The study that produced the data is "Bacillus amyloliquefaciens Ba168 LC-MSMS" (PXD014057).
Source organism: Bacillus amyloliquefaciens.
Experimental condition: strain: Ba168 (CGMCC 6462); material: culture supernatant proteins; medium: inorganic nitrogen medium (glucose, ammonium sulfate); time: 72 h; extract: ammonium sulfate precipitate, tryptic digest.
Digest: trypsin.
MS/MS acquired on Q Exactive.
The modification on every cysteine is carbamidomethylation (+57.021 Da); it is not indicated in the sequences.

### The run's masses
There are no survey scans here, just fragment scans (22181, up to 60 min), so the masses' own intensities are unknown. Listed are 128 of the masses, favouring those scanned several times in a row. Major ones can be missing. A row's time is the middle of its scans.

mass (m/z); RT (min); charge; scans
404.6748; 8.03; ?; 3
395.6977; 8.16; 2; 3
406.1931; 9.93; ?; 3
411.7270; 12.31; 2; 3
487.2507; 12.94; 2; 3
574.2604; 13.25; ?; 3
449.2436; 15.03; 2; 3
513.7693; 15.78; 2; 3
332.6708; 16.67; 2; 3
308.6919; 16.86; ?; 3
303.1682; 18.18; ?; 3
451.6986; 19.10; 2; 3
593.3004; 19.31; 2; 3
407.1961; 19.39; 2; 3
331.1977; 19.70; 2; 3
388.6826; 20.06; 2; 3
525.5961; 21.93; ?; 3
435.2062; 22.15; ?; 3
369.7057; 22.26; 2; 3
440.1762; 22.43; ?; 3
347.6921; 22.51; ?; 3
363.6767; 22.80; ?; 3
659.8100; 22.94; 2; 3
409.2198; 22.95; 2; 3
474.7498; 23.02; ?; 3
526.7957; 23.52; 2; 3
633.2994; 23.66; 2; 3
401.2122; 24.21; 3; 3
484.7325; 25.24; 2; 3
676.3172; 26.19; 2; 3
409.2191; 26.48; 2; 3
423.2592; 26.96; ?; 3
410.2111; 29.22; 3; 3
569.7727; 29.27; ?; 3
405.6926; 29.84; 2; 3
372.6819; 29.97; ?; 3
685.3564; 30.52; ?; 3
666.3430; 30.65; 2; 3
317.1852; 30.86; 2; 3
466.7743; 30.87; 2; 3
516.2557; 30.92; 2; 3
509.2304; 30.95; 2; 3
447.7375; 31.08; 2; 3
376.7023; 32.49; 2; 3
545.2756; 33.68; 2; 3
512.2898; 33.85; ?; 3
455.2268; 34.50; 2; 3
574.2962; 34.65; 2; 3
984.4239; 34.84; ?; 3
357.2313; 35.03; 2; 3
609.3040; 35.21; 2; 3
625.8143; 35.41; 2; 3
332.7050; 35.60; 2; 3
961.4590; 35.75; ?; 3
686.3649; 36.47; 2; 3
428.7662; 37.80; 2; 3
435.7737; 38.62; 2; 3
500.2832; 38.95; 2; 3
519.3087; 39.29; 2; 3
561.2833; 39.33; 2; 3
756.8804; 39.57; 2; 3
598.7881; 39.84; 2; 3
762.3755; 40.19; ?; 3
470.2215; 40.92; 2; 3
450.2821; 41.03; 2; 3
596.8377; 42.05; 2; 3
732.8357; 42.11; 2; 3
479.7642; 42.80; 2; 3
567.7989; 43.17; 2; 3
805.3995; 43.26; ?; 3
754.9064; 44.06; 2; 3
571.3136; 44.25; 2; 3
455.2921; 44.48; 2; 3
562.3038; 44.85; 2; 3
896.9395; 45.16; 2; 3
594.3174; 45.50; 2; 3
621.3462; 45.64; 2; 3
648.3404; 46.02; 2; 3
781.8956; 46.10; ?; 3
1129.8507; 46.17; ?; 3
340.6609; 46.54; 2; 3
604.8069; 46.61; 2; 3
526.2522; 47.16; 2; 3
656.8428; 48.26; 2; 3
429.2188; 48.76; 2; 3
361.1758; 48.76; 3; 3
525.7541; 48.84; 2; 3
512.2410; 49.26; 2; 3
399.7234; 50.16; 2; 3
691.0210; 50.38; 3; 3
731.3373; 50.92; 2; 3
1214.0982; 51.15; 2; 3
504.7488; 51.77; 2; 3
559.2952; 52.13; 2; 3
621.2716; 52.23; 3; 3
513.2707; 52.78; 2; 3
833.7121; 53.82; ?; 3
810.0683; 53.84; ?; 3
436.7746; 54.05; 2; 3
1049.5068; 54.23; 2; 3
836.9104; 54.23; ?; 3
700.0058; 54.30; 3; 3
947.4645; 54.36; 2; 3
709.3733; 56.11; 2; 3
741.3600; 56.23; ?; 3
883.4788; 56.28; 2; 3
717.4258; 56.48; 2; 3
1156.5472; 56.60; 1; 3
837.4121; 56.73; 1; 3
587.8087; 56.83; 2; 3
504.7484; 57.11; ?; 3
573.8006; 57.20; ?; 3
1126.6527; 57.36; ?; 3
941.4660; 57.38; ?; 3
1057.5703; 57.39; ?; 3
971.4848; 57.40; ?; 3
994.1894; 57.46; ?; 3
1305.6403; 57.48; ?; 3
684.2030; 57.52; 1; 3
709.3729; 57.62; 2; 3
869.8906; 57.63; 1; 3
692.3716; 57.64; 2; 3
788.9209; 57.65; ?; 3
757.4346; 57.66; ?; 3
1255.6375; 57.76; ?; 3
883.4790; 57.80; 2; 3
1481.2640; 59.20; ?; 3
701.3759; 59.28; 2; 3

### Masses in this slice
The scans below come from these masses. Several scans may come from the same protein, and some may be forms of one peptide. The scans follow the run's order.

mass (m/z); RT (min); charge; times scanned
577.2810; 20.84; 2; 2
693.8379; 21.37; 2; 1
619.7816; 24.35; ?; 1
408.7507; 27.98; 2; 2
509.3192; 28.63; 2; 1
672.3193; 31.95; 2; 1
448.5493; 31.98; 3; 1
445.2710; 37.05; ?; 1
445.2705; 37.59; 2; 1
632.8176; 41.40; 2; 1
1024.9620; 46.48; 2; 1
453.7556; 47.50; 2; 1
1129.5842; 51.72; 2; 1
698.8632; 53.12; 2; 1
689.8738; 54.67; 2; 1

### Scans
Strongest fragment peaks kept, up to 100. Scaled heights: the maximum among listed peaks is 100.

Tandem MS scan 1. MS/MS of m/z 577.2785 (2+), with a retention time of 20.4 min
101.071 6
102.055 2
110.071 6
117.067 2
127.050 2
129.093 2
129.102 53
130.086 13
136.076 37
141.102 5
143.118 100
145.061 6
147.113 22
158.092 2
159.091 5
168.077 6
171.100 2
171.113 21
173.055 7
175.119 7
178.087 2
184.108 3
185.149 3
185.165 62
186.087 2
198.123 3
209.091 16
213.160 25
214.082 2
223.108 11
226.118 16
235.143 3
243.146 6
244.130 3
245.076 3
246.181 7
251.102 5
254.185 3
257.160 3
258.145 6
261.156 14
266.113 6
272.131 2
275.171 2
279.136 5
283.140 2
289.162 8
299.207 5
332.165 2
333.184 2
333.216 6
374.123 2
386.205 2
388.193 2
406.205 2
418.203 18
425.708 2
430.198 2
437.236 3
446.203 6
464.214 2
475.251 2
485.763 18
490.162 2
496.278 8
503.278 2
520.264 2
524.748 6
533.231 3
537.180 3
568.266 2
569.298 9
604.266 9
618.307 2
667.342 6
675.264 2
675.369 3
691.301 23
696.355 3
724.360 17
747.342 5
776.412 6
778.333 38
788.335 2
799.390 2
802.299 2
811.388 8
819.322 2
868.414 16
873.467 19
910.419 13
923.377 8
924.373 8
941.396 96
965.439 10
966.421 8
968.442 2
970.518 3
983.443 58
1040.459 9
Top candidate: IVYSSADENR (confident, 99%)
Source protein: Multifunctional 2',3'-cyclic-nucleotide 2'-phosphodiesterase/3'-nucleotidase/5'-nucleotidase (PV946_19580, A0AAP3YIN0)
Fragment matches: 102.055 -> imm E | 136.076 -> imm Y | 158.092 -> y(1)-NH3 | 175.119 -> y(1) | 185.165 -> a(2) | 213.160 -> b(2) | 272.131 -> y(2)-NH3 | 289.162 -> y(2) | 418.203 -> y(3) | 533.231 -> y(4) | 568.266 -> precursor-H2O²⁺ | 604.266 -> y(5) | 691.301 -> y(6) | 778.333 -> y(7) | 923.377 -> y(8)-H2O | 924.373 -> y(8)-NH3 | 941.396 -> y(8) | 1040.459 -> y(9)

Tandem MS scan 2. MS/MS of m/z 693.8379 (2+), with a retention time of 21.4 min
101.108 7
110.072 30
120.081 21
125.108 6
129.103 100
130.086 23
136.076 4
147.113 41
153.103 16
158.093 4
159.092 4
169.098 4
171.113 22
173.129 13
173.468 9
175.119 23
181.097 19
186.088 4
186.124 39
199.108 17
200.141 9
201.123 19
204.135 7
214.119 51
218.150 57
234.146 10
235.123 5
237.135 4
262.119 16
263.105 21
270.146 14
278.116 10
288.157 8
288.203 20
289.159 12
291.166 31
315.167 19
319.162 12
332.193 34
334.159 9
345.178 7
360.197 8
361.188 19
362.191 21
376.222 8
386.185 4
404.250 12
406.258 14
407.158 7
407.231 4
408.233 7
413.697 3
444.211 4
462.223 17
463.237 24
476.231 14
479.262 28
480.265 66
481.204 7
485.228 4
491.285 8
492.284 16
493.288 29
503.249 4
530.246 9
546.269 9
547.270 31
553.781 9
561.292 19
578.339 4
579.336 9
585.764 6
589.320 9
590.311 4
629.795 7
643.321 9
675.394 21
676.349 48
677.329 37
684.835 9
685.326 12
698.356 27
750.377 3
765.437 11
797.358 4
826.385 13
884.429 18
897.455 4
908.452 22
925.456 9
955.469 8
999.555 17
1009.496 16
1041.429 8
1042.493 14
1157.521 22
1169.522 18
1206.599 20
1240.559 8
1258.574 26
Top candidate: KTDSAWHVEDAK (confident, 99%)
Source protein: Multifunctional 2',3'-cyclic-nucleotide 2'-phosphodiesterase/3'-nucleotidase/5'-nucleotidase (PV946_19580, A0AAP3YIN0)
Fragment matches: 101.108 -> a(1) | 110.072 -> imm H | 129.103 -> y(1)-H2O | 130.086 -> y(1)-NH3 | 147.113 -> y(1) | 159.092 -> imm W | 200.141 -> y(2)-H2O | 201.123 -> y(2)-NH3 | 218.150 -> y(2) | 315.167 -> y(3)-H2O | 345.178 -> b(3) | 413.697 -> b(7)²⁺ | 444.211 -> y(4)-H2O | 462.223 -> y(4) | 463.237 -> b(8)²⁺ | 481.204 -> internal HVED | 485.228 -> b(5)-H2O | 503.249 -> b(5) | 561.292 -> y(5) | 629.795 -> y(11)²⁺ | 684.835 -> precursor-H2O²⁺ | 685.326 -> precursor-NH3²⁺ | 698.356 -> y(6) | 826.385 -> b(7) | 884.429 -> y(7) | 897.455 -> a(8) | 925.456 -> b(8) | 955.469 -> y(8) | 1042.493 -> y(9) | 1157.521 -> y(10) | 1169.522 -> b(10) | 1240.559 -> b(11) | 1258.574 -> y(11)

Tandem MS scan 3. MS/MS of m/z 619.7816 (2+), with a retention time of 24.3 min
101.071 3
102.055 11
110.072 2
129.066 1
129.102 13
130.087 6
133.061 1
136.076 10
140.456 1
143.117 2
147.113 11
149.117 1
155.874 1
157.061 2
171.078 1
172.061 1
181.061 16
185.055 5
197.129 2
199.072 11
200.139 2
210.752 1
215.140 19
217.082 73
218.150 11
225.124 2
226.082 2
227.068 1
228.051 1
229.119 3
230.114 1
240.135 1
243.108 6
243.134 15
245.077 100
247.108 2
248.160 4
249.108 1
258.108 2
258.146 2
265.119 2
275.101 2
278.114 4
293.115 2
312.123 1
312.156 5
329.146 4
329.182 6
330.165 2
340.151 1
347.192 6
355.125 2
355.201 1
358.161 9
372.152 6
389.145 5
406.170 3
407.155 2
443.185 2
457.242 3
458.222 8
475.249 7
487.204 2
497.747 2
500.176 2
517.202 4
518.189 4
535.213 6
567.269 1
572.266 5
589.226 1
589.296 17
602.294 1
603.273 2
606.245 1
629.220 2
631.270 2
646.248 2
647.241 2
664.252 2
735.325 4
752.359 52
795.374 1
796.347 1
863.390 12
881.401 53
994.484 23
Top candidate: DEIEYNQEAK (confident, 99%)
Source protein: Glutamate--tRNA ligase (gltX, A0AAP3YIS7)
Fragment matches: 101.071 -> imm Q | 102.055 -> imm E | 129.102 -> y(1)-H2O | 130.087 -> y(1)-NH3 | 136.076 -> imm Y | 147.113 -> y(1) | 200.139 -> y(2)-H2O | 215.140 -> internal EI-CO | 217.082 -> a(2) | 218.150 -> y(2) | 225.124 -> internal EI-H2O | 227.068 -> b(2)-H2O | 230.114 -> internal QE-CO | 243.108 -> internal NQ | 243.134 -> internal EI | 245.077 -> b(2) | 258.108 -> internal QE | 265.119 -> internal EY-CO | 275.101 -> internal EY-H2O | 278.114 -> internal YN | 293.115 -> internal EY | 329.146 -> internal QEA | 329.182 -> y(3)-H2O | 330.165 -> a(3) | 340.151 -> b(3)-H2O | 347.192 -> y(3) | 358.161 -> b(3) | 372.152 -> internal NQE | 389.145 -> internal EYN-H2O | 406.170 -> internal YNQ | 407.155 -> internal EYN | 457.242 -> y(4)-H2O | 458.222 -> y(4)-NH3 | 475.249 -> y(4) | 487.204 -> b(4) | 497.747 -> y(8)²⁺ | 535.213 -> internal EYNQ | 572.266 -> y(5)-NH3 | 589.296 -> y(5) | 735.325 -> y(6)-NH3 | 752.359 -> y(6) | 863.390 -> y(7)-H2O | 881.401 -> y(7) | 994.484 -> y(8)

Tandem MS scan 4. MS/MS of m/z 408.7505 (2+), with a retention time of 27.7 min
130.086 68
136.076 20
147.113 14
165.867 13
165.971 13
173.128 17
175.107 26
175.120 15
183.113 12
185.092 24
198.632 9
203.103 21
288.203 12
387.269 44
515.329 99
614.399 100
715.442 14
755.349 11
Top candidate: TTVQVLR (confident, 99%)
Source protein: S1C family serine protease (PV946_17635, A0AAP3YGY2)
Fragment matches: 175.107 -> a(2) | 175.120 -> y(1) | 185.092 -> b(2)-H2O | 203.103 -> b(2) | 288.203 -> y(2) | 387.269 -> y(3) | 515.329 -> y(4) | 614.399 -> y(5) | 715.442 -> y(6)

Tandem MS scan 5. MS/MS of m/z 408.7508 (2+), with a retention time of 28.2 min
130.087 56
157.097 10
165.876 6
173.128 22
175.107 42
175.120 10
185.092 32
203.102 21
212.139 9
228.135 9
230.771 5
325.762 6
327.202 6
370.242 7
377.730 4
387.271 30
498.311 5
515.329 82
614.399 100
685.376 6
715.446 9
The same precursor as scan 4. The peaks in common include that scan's b(2), y(1), y(3), y(4), y(5) and y(6).
Top candidate: TTVQVLR (confident, 99%)
Source protein: S1C family serine protease (PV946_17635, A0AAP3YGY2)
Fragment matches: 175.107 -> a(2) | 175.120 -> y(1) | 185.092 -> b(2)-H2O | 203.102 -> b(2) | 228.135 -> internal VQ | 327.202 -> internal VQV | 370.242 -> y(3)-NH3 | 387.271 -> y(3) | 515.329 -> y(4) | 614.399 -> y(5) | 715.446 -> y(6)

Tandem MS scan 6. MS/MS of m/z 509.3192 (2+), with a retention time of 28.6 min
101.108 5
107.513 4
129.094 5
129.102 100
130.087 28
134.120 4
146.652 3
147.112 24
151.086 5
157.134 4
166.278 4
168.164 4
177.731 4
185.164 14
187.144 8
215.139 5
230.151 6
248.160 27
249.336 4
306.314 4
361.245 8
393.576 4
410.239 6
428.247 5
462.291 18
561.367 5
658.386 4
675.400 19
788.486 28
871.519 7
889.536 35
Top candidate: KTLNVTLTK (confident, 99%)
Source protein: S1C family serine protease (PV946_17635, A0AAP3YGY2)
Fragment matches: 101.108 -> a(1) | 129.102 -> y(1)-H2O | 130.087 -> y(1)-NH3 | 147.112 -> y(1) | 187.144 -> internal TL-CO | 215.139 -> internal TL | 230.151 -> b(2) | 248.160 -> y(2) | 361.245 -> y(3) | 428.247 -> internal TLNV | 462.291 -> y(4) | 561.367 -> y(5) | 658.386 -> y(6)-NH3 | 675.400 -> y(6) | 788.486 -> y(7) | 871.519 -> b(8) | 889.536 -> y(8)

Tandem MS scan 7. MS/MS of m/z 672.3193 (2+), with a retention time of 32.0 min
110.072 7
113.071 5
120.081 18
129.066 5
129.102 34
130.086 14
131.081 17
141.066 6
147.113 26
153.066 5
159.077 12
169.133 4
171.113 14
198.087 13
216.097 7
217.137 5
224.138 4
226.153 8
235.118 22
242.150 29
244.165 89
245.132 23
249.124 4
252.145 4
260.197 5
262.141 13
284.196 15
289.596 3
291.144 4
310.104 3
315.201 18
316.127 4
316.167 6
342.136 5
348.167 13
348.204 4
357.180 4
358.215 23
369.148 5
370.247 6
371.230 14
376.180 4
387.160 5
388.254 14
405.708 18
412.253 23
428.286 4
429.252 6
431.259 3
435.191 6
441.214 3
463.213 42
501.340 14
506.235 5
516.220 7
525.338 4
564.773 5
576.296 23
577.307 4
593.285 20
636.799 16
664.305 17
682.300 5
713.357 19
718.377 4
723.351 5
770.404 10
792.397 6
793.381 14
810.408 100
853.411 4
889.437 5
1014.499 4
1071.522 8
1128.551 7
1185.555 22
Top candidate: ASGGGGFPHLSNDK (confident, 99%)
Source protein: Multifunctional 2',3'-cyclic-nucleotide 2'-phosphodiesterase/3'-nucleotidase/5'-nucleotidase (PV946_19580, A0AAP3YIN0)
Fragment matches: 110.072 -> imm H | 120.081 -> imm F | 129.102 -> y(1)-H2O | 130.086 -> y(1)-NH3 | 131.081 -> a(2) | 141.066 -> b(2)-H2O | 147.113 -> y(1) | 159.077 -> b(2) | 198.087 -> b(3)-H2O | 216.097 -> b(3) | 235.118 -> internal PH | 262.141 -> y(2) | 348.204 -> internal PHL | 369.148 -> b(6)-H2O | 376.180 -> y(3) | 387.160 -> b(6) | 405.708 -> y(7)²⁺ | 441.214 -> b(10)²⁺ | 463.213 -> y(4) | 516.220 -> b(7)-H2O | 564.773 -> y(11)²⁺ | 576.296 -> y(5) | 593.285 -> y(12)²⁺ | 636.799 -> y(13)²⁺ | 664.305 -> internal PHLSND | 713.357 -> y(6) | 792.397 -> y(7)-H2O | 793.381 -> y(7)-NH3 | 810.408 -> y(7) | 1014.499 -> y(9) | 1071.522 -> y(10) | 1128.551 -> y(11) | 1185.555 -> y(12)

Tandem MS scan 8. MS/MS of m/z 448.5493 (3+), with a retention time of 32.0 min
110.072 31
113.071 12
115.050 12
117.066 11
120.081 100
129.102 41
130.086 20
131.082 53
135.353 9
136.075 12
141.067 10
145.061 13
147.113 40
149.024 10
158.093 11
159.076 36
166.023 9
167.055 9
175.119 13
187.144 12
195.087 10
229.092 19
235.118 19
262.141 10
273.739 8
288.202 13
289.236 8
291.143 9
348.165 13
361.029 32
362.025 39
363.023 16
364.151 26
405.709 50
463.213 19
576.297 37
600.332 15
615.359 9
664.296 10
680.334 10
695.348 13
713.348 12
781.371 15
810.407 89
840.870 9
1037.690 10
Same neutral mass as scan 7, in a different charge state and at about the same time. Shared peaks include that scan's b(2), y(1), y(2), y(4), y(5), y(6), y(7) and y(7)²⁺.
Top candidate: ASGGGGFPHLSNDK (confident, 99%)
Source protein: Multifunctional 2',3'-cyclic-nucleotide 2'-phosphodiesterase/3'-nucleotidase/5'-nucleotidase (PV946_19580, A0AAP3YIN0)
Fragment matches: 110.072 -> imm H | 115.050 -> internal GG | 117.066 -> internal SG-CO | 120.081 -> imm F | 129.102 -> y(1)-H2O | 130.086 -> y(1)-NH3 | 131.082 -> a(2) | 141.067 -> b(2)-H2O | 145.061 -> internal SG | 147.113 -> y(1) | 159.076 -> b(2) | 229.092 -> internal GGGG | 235.118 -> internal PH | 262.141 -> y(2) | 405.709 -> y(7)²⁺ | 463.213 -> y(4) | 576.297 -> y(5) | 695.348 -> y(6)-H2O | 713.348 -> y(6) | 810.407 -> y(7)

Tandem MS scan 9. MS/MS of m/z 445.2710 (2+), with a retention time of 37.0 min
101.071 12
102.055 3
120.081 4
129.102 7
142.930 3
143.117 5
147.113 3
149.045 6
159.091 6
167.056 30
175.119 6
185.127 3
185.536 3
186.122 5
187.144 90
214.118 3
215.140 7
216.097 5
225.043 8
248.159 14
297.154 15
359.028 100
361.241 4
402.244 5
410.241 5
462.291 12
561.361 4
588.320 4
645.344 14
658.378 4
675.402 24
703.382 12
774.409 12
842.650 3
Relative to scan 6, the neutral mass is about 128.10 Da lighter. Shared peaks include scan 6's y(1), y(2), y(3), y(4), y(5) and y(6).
Top candidate: TLNVTLTK (confident, 99%)
Source protein: S1C family serine protease (PV946_17635, A0AAP3YGY2)
Fragment matches: 129.102 -> y(1)-H2O | 147.113 -> y(1) | 187.144 -> a(2) | 215.140 -> b(2) | 248.159 -> y(2) | 361.241 -> y(3) | 410.241 -> b(4)-H2O | 462.291 -> y(4) | 561.361 -> y(5) | 658.378 -> y(6)-NH3 | 675.402 -> y(6)

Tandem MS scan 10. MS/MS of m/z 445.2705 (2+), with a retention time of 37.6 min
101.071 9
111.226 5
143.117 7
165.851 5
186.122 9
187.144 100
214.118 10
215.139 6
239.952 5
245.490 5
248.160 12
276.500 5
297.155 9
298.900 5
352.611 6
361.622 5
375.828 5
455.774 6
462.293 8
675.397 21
The same precursor as scan 9. Recurring here: that scan's b(2), y(2), y(4) and y(6).
Top candidate: TLNVTLTK (fairly confident, 90%)
Source protein: S1C family serine protease (PV946_17635, A0AAP3YGY2)
Fragment matches: 186.122 -> internal NV-CO | 187.144 -> a(2) | 214.118 -> internal NV | 215.139 -> b(2) | 248.160 -> y(2) | 462.293 -> y(4) | 675.397 -> y(6)

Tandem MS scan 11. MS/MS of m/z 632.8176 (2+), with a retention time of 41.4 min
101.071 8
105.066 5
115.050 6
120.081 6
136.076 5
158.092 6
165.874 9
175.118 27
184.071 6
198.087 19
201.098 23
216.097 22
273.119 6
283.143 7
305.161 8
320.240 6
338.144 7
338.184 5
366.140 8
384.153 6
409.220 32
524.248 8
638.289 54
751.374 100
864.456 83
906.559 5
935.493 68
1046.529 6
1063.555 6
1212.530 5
Top candidate: GGSQALLNDAYR (tentative, 50%); or GGSQALINDAYR (tentative, 50%)
Source protein: Multifunctional 2',3'-cyclic-nucleotide 2'-phosphodiesterase/3'-nucleotidase/5'-nucleotidase (PV946_19580, A0AAP3YIN0)
Fragment matches (best match): 101.071 -> imm Q | 115.050 -> b(2) | 136.076 -> imm Y | 158.092 -> y(1)-NH3 | 175.118 -> y(1) | 184.071 -> b(3)-H2O | 198.087 -> internal SQ-H2O | 216.097 -> internal SQ | 273.119 -> internal GSQ | 338.184 -> y(2) | 384.153 -> b(5)-NH3 | 409.220 -> y(3) | 524.248 -> y(4) | 638.289 -> y(5) | 751.374 -> y(6) | 864.456 -> y(7) | 935.493 -> y(8) | 1046.529 -> y(9)-NH3 | 1063.555 -> y(9)

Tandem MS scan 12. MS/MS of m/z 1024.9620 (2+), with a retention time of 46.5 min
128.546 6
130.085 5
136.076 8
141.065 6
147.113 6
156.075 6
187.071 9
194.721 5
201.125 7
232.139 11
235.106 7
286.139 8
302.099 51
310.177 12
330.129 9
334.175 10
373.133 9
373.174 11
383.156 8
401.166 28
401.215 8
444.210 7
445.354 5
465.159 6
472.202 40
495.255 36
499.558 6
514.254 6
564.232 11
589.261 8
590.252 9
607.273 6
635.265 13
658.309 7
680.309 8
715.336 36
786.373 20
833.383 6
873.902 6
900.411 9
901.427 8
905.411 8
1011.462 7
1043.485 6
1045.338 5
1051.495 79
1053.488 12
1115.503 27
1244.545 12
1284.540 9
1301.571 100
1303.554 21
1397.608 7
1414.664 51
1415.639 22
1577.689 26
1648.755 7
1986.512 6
Top candidate: ADDVAYIGESQNAGYGQYK (confident, 99%)
Source protein: Multifunctional 2',3'-cyclic-nucleotide 2'-phosphodiesterase/3'-nucleotidase/5'-nucleotidase (PV946_19580, A0AAP3YIN0)
Fragment matches: 130.085 -> y(1)-NH3 | 136.076 -> imm Y | 147.113 -> y(1) | 187.071 -> b(2) | 235.106 -> internal AY | 286.139 -> internal DVA | 302.099 -> b(3) | 310.177 -> y(2) | 330.129 -> internal DDV | 334.175 -> internal VAY | 383.156 -> b(4)-H2O | 401.166 -> b(4) | 444.210 -> a(5) | 472.202 -> b(5) | 495.255 -> y(4) | 607.273 -> a(6) | 635.265 -> b(6) | 658.309 -> y(5) | 715.336 -> y(6) | 786.373 -> y(7) | 900.411 -> y(8) | 1011.462 -> y(9)-NH3 | 1115.503 -> y(10) | 1244.545 -> y(11) | 1284.540 -> y(12)-NH3 | 1301.571 -> y(12) | 1397.608 -> y(13)-NH3 | 1414.664 -> y(13) | 1648.755 -> y(15)

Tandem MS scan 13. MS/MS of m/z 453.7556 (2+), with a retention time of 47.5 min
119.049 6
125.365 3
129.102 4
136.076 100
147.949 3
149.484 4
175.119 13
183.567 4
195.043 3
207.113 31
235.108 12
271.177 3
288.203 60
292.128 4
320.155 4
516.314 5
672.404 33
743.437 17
Top candidate: YAGVIDLR (confident, 99%)
Source protein: Multifunctional 2',3'-cyclic-nucleotide 2'-phosphodiesterase/3'-nucleotidase/5'-nucleotidase (PV946_19580, A0AAP3YIN0)
Fragment matches: 136.076 -> imm Y | 175.119 -> y(1) | 207.113 -> a(2) | 235.108 -> b(2) | 271.177 -> y(2)-NH3 | 288.203 -> y(2) | 292.128 -> b(3) | 516.314 -> y(4) | 672.404 -> y(6) | 743.437 -> y(7)

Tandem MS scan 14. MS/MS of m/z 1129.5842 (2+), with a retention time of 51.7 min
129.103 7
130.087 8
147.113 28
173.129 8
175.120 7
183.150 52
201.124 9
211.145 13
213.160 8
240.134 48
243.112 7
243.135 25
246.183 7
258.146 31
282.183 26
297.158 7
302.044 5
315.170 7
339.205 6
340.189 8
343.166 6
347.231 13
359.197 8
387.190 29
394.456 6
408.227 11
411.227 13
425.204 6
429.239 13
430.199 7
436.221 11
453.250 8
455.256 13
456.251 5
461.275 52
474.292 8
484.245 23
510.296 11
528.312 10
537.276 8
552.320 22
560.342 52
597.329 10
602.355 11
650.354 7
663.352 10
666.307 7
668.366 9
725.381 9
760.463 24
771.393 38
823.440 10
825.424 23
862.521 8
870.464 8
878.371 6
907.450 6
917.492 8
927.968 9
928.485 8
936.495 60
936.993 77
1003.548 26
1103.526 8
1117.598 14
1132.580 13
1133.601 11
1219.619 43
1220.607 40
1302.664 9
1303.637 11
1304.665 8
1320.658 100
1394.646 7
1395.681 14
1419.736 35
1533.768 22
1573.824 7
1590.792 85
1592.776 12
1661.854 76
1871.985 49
Top candidate: GSIEPIAGNVTSENETVVNTVK (confident, 99%)
Source protein: a variant or close relative of Multifunctional 2',3'-cyclic-nucleotide 2'-phosphodiesterase/3'-nucleotidase/5'-nucleotidase (PV946_19580, A0AAP3YIN0)
Fragment matches: 129.103 -> y(1)-H2O | 130.087 -> y(1)-NH3 | 147.113 -> y(1) | 173.129 -> internal SI-CO | 183.150 -> internal PI-CO | 201.124 -> internal SI | 211.145 -> internal PI | 240.134 -> b(3)-H2O | 243.112 -> internal AGN | 243.135 -> internal IE | 246.183 -> y(2) | 258.146 -> b(3) | 282.183 -> internal PIA | 297.158 -> internal NVT-H2O | 315.170 -> internal NVT | 339.205 -> internal PIAG | 340.189 -> internal IEP | 347.231 -> y(3) | 359.197 -> a(4) | 387.190 -> b(4) | 411.227 -> internal EPIA | 429.239 -> internal ETVV | 453.250 -> internal PIAGN | 456.251 -> a(5) | 461.275 -> y(4) | 484.245 -> b(5) | 552.320 -> internal PIAGNV | 560.342 -> y(5) | 597.329 -> b(6) | 650.354 -> b(7)-H2O | 668.366 -> b(7) | 725.381 -> b(8) | 760.463 -> y(7) | 927.968 -> y(18)-NH3²⁺ | 936.495 -> y(18)²⁺ | 936.993 -> y(18)²⁺+i | 1003.548 -> y(9) | 1132.580 -> y(10) | 1219.619 -> y(11) | 1302.664 -> y(12)-H2O | 1303.637 -> y(12)-NH3 | 1320.658 -> y(12) | 1419.736 -> y(13) | 1533.768 -> y(14) | 1590.792 -> y(15) | 1661.854 -> y(16) | 1871.985 -> y(18)

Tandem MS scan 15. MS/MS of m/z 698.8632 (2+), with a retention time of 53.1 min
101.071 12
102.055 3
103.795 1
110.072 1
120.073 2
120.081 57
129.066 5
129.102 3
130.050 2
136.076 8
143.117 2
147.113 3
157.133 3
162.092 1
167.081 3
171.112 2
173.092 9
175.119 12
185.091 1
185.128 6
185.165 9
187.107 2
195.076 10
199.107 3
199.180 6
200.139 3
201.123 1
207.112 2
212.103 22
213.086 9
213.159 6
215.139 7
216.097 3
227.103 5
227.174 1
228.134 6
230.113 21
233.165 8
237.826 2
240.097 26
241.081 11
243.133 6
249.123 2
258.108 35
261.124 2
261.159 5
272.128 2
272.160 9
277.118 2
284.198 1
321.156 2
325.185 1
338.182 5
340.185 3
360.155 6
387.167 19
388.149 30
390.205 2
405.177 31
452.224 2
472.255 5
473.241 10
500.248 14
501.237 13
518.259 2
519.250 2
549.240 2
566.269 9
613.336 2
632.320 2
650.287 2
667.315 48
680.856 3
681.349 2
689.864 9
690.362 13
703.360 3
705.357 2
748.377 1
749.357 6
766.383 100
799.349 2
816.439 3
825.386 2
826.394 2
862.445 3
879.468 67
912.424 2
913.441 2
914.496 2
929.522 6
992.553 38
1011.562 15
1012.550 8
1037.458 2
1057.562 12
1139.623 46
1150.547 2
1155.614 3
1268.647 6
Top candidate: QEFLIVTNNYR (confident, 99%)
Source protein: Multifunctional 2',3'-cyclic-nucleotide 2'-phosphodiesterase/3'-nucleotidase/5'-nucleotidase (PV946_19580, A0AAP3YIN0)
Fragment matches: 101.071 -> a(1) | 102.055 -> imm E | 120.081 -> imm F | 136.076 -> imm Y | 175.119 -> y(1) | 185.165 -> internal IV-CO | 199.180 -> internal LI-CO | 201.123 -> internal VT | 213.159 -> internal IV | 216.097 -> internal TN | 227.174 -> internal LI | 230.113 -> a(2) | 233.165 -> internal FL-CO | 240.097 -> b(2)-H2O | 241.081 -> b(2)-NH3 | 249.123 -> internal EF-CO | 258.108 -> b(2) | 261.159 -> internal FL | 277.118 -> internal EF | 321.156 -> y(2)-NH3 | 338.182 -> y(2) | 387.167 -> b(3)-H2O | 388.149 -> b(3)-NH3 | 405.177 -> b(3) | 452.224 -> y(3) | 500.248 -> b(4)-H2O | 501.237 -> b(4)-NH3 | 518.259 -> b(4) | 549.240 -> y(4)-NH3 | 566.269 -> y(4) | 613.336 -> b(5)-H2O | 650.287 -> y(5)-NH3 | 667.315 -> y(5) | 689.864 -> precursor-H2O²⁺ | 690.362 -> precursor-H2O²⁺+i | 748.377 -> y(6)-H2O | 749.357 -> y(6)-NH3 | 766.383 -> y(6) | 862.445 -> y(7)-NH3 | 879.468 -> y(7) | 992.553 -> y(8) | 1139.623 -> y(9)

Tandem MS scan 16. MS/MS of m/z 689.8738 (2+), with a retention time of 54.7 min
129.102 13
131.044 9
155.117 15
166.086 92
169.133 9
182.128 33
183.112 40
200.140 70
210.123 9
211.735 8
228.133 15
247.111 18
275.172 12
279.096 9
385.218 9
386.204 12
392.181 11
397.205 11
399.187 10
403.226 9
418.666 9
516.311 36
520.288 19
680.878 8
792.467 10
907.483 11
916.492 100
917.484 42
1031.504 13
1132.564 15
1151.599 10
Top candidate: QVLMDYIIQQK (confident, 99%)
Source protein: Multifunctional 2',3'-cyclic-nucleotide 2'-phosphodiesterase/3'-nucleotidase/5'-nucleotidase (PV946_19580, A0AAP3YIN0)
Fragment matches: 129.102 -> y(1)-H2O | 200.140 -> a(2) | 210.123 -> b(2)-H2O | 228.133 -> b(2) | 275.172 -> y(2) | 385.218 -> y(3)-H2O | 386.204 -> y(3)-NH3 | 392.181 -> internal DYI | 403.226 -> y(3) | 516.311 -> y(4) | 680.878 -> precursor-H2O²⁺ | 792.467 -> y(6) | 907.483 -> y(7) | 1151.599 -> y(9)

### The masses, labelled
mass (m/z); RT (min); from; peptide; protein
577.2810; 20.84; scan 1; IVYSSADENR; Multifunctional 2',3'-cyclic-nucleotide 2'-phosphodiesterase/3'-nucleotidase/5'-nucleotidase (A0AAP3YIN0)
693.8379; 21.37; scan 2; KTDSAWHVEDAK; Multifunctional 2',3'-cyclic-nucleotide 2'-phosphodiesterase/3'-nucleotidase/5'-nucleotidase (A0AAP3YIN0)
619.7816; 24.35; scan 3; DEIEYNQEAK; gltX
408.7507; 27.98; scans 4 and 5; TTVQVLR; S1C family serine protease (A0AAP3YGY2)
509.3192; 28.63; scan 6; KTLNVTLTK; S1C family serine protease (A0AAP3YGY2)
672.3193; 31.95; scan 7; ASGGGGFPHLSNDK; Multifunctional 2',3'-cyclic-nucleotide 2'-phosphodiesterase/3'-nucleotidase/5'-nucleotidase (A0AAP3YIN0)
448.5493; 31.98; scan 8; ASGGGGFPHLSNDK; Multifunctional 2',3'-cyclic-nucleotide 2'-phosphodiesterase/3'-nucleotidase/5'-nucleotidase (A0AAP3YIN0)
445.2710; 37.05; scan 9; TLNVTLTK; S1C family serine protease (A0AAP3YGY2)
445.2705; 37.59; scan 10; TLNVTLTK; S1C family serine protease (A0AAP3YGY2)
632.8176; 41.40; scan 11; GGSQALLNDAYR (I or L uncertain); Multifunctional 2',3'-cyclic-nucleotide 2'-phosphodiesterase/3'-nucleotidase/5'-nucleotidase (A0AAP3YIN0)
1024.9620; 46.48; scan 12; ADDVAYIGESQNAGYGQYK; Multifunctional 2',3'-cyclic-nucleotide 2'-phosphodiesterase/3'-nucleotidase/5'-nucleotidase (A0AAP3YIN0)
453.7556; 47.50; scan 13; YAGVIDLR; Multifunctional 2',3'-cyclic-nucleotide 2'-phosphodiesterase/3'-nucleotidase/5'-nucleotidase (A0AAP3YIN0)
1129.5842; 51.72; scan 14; GSIEPIAGNVTSENETVVNTVK; a variant or close relative of Multifunctional 2',3'-cyclic-nucleotide 2'-phosphodiesterase/3'-nucleotidase/5'-nucleotidase (A0AAP3YIN0)
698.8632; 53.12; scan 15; QEFLIVTNNYR; Multifunctional 2',3'-cyclic-nucleotide 2'-phosphodiesterase/3'-nucleotidase/5'-nucleotidase (A0AAP3YIN0)
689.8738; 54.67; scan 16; QVLMDYIIQQK; Multifunctional 2',3'-cyclic-nucleotide 2'-phosphodiesterase/3'-nucleotidase/5'-nucleotidase (A0AAP3YIN0)

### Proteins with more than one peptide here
- Scans 1, 2, 7, 8, 11, 12, 13, 14, 15 and 16: 9 peptides of Multifunctional 2',3'-cyclic-nucleotide 2'-phosphodiesterase/3'-nucleotidase/5'-nucleotidase (PV946_19580, A0AAP3YIN0) or of its close relatives.
- Scans 4, 5, 6, 9 and 10: 3 peptides of S1C family serine protease (PV946_17635, A0AAP3YGY2). These scans cover residues 428-434 and 439-447 of its 453 residues.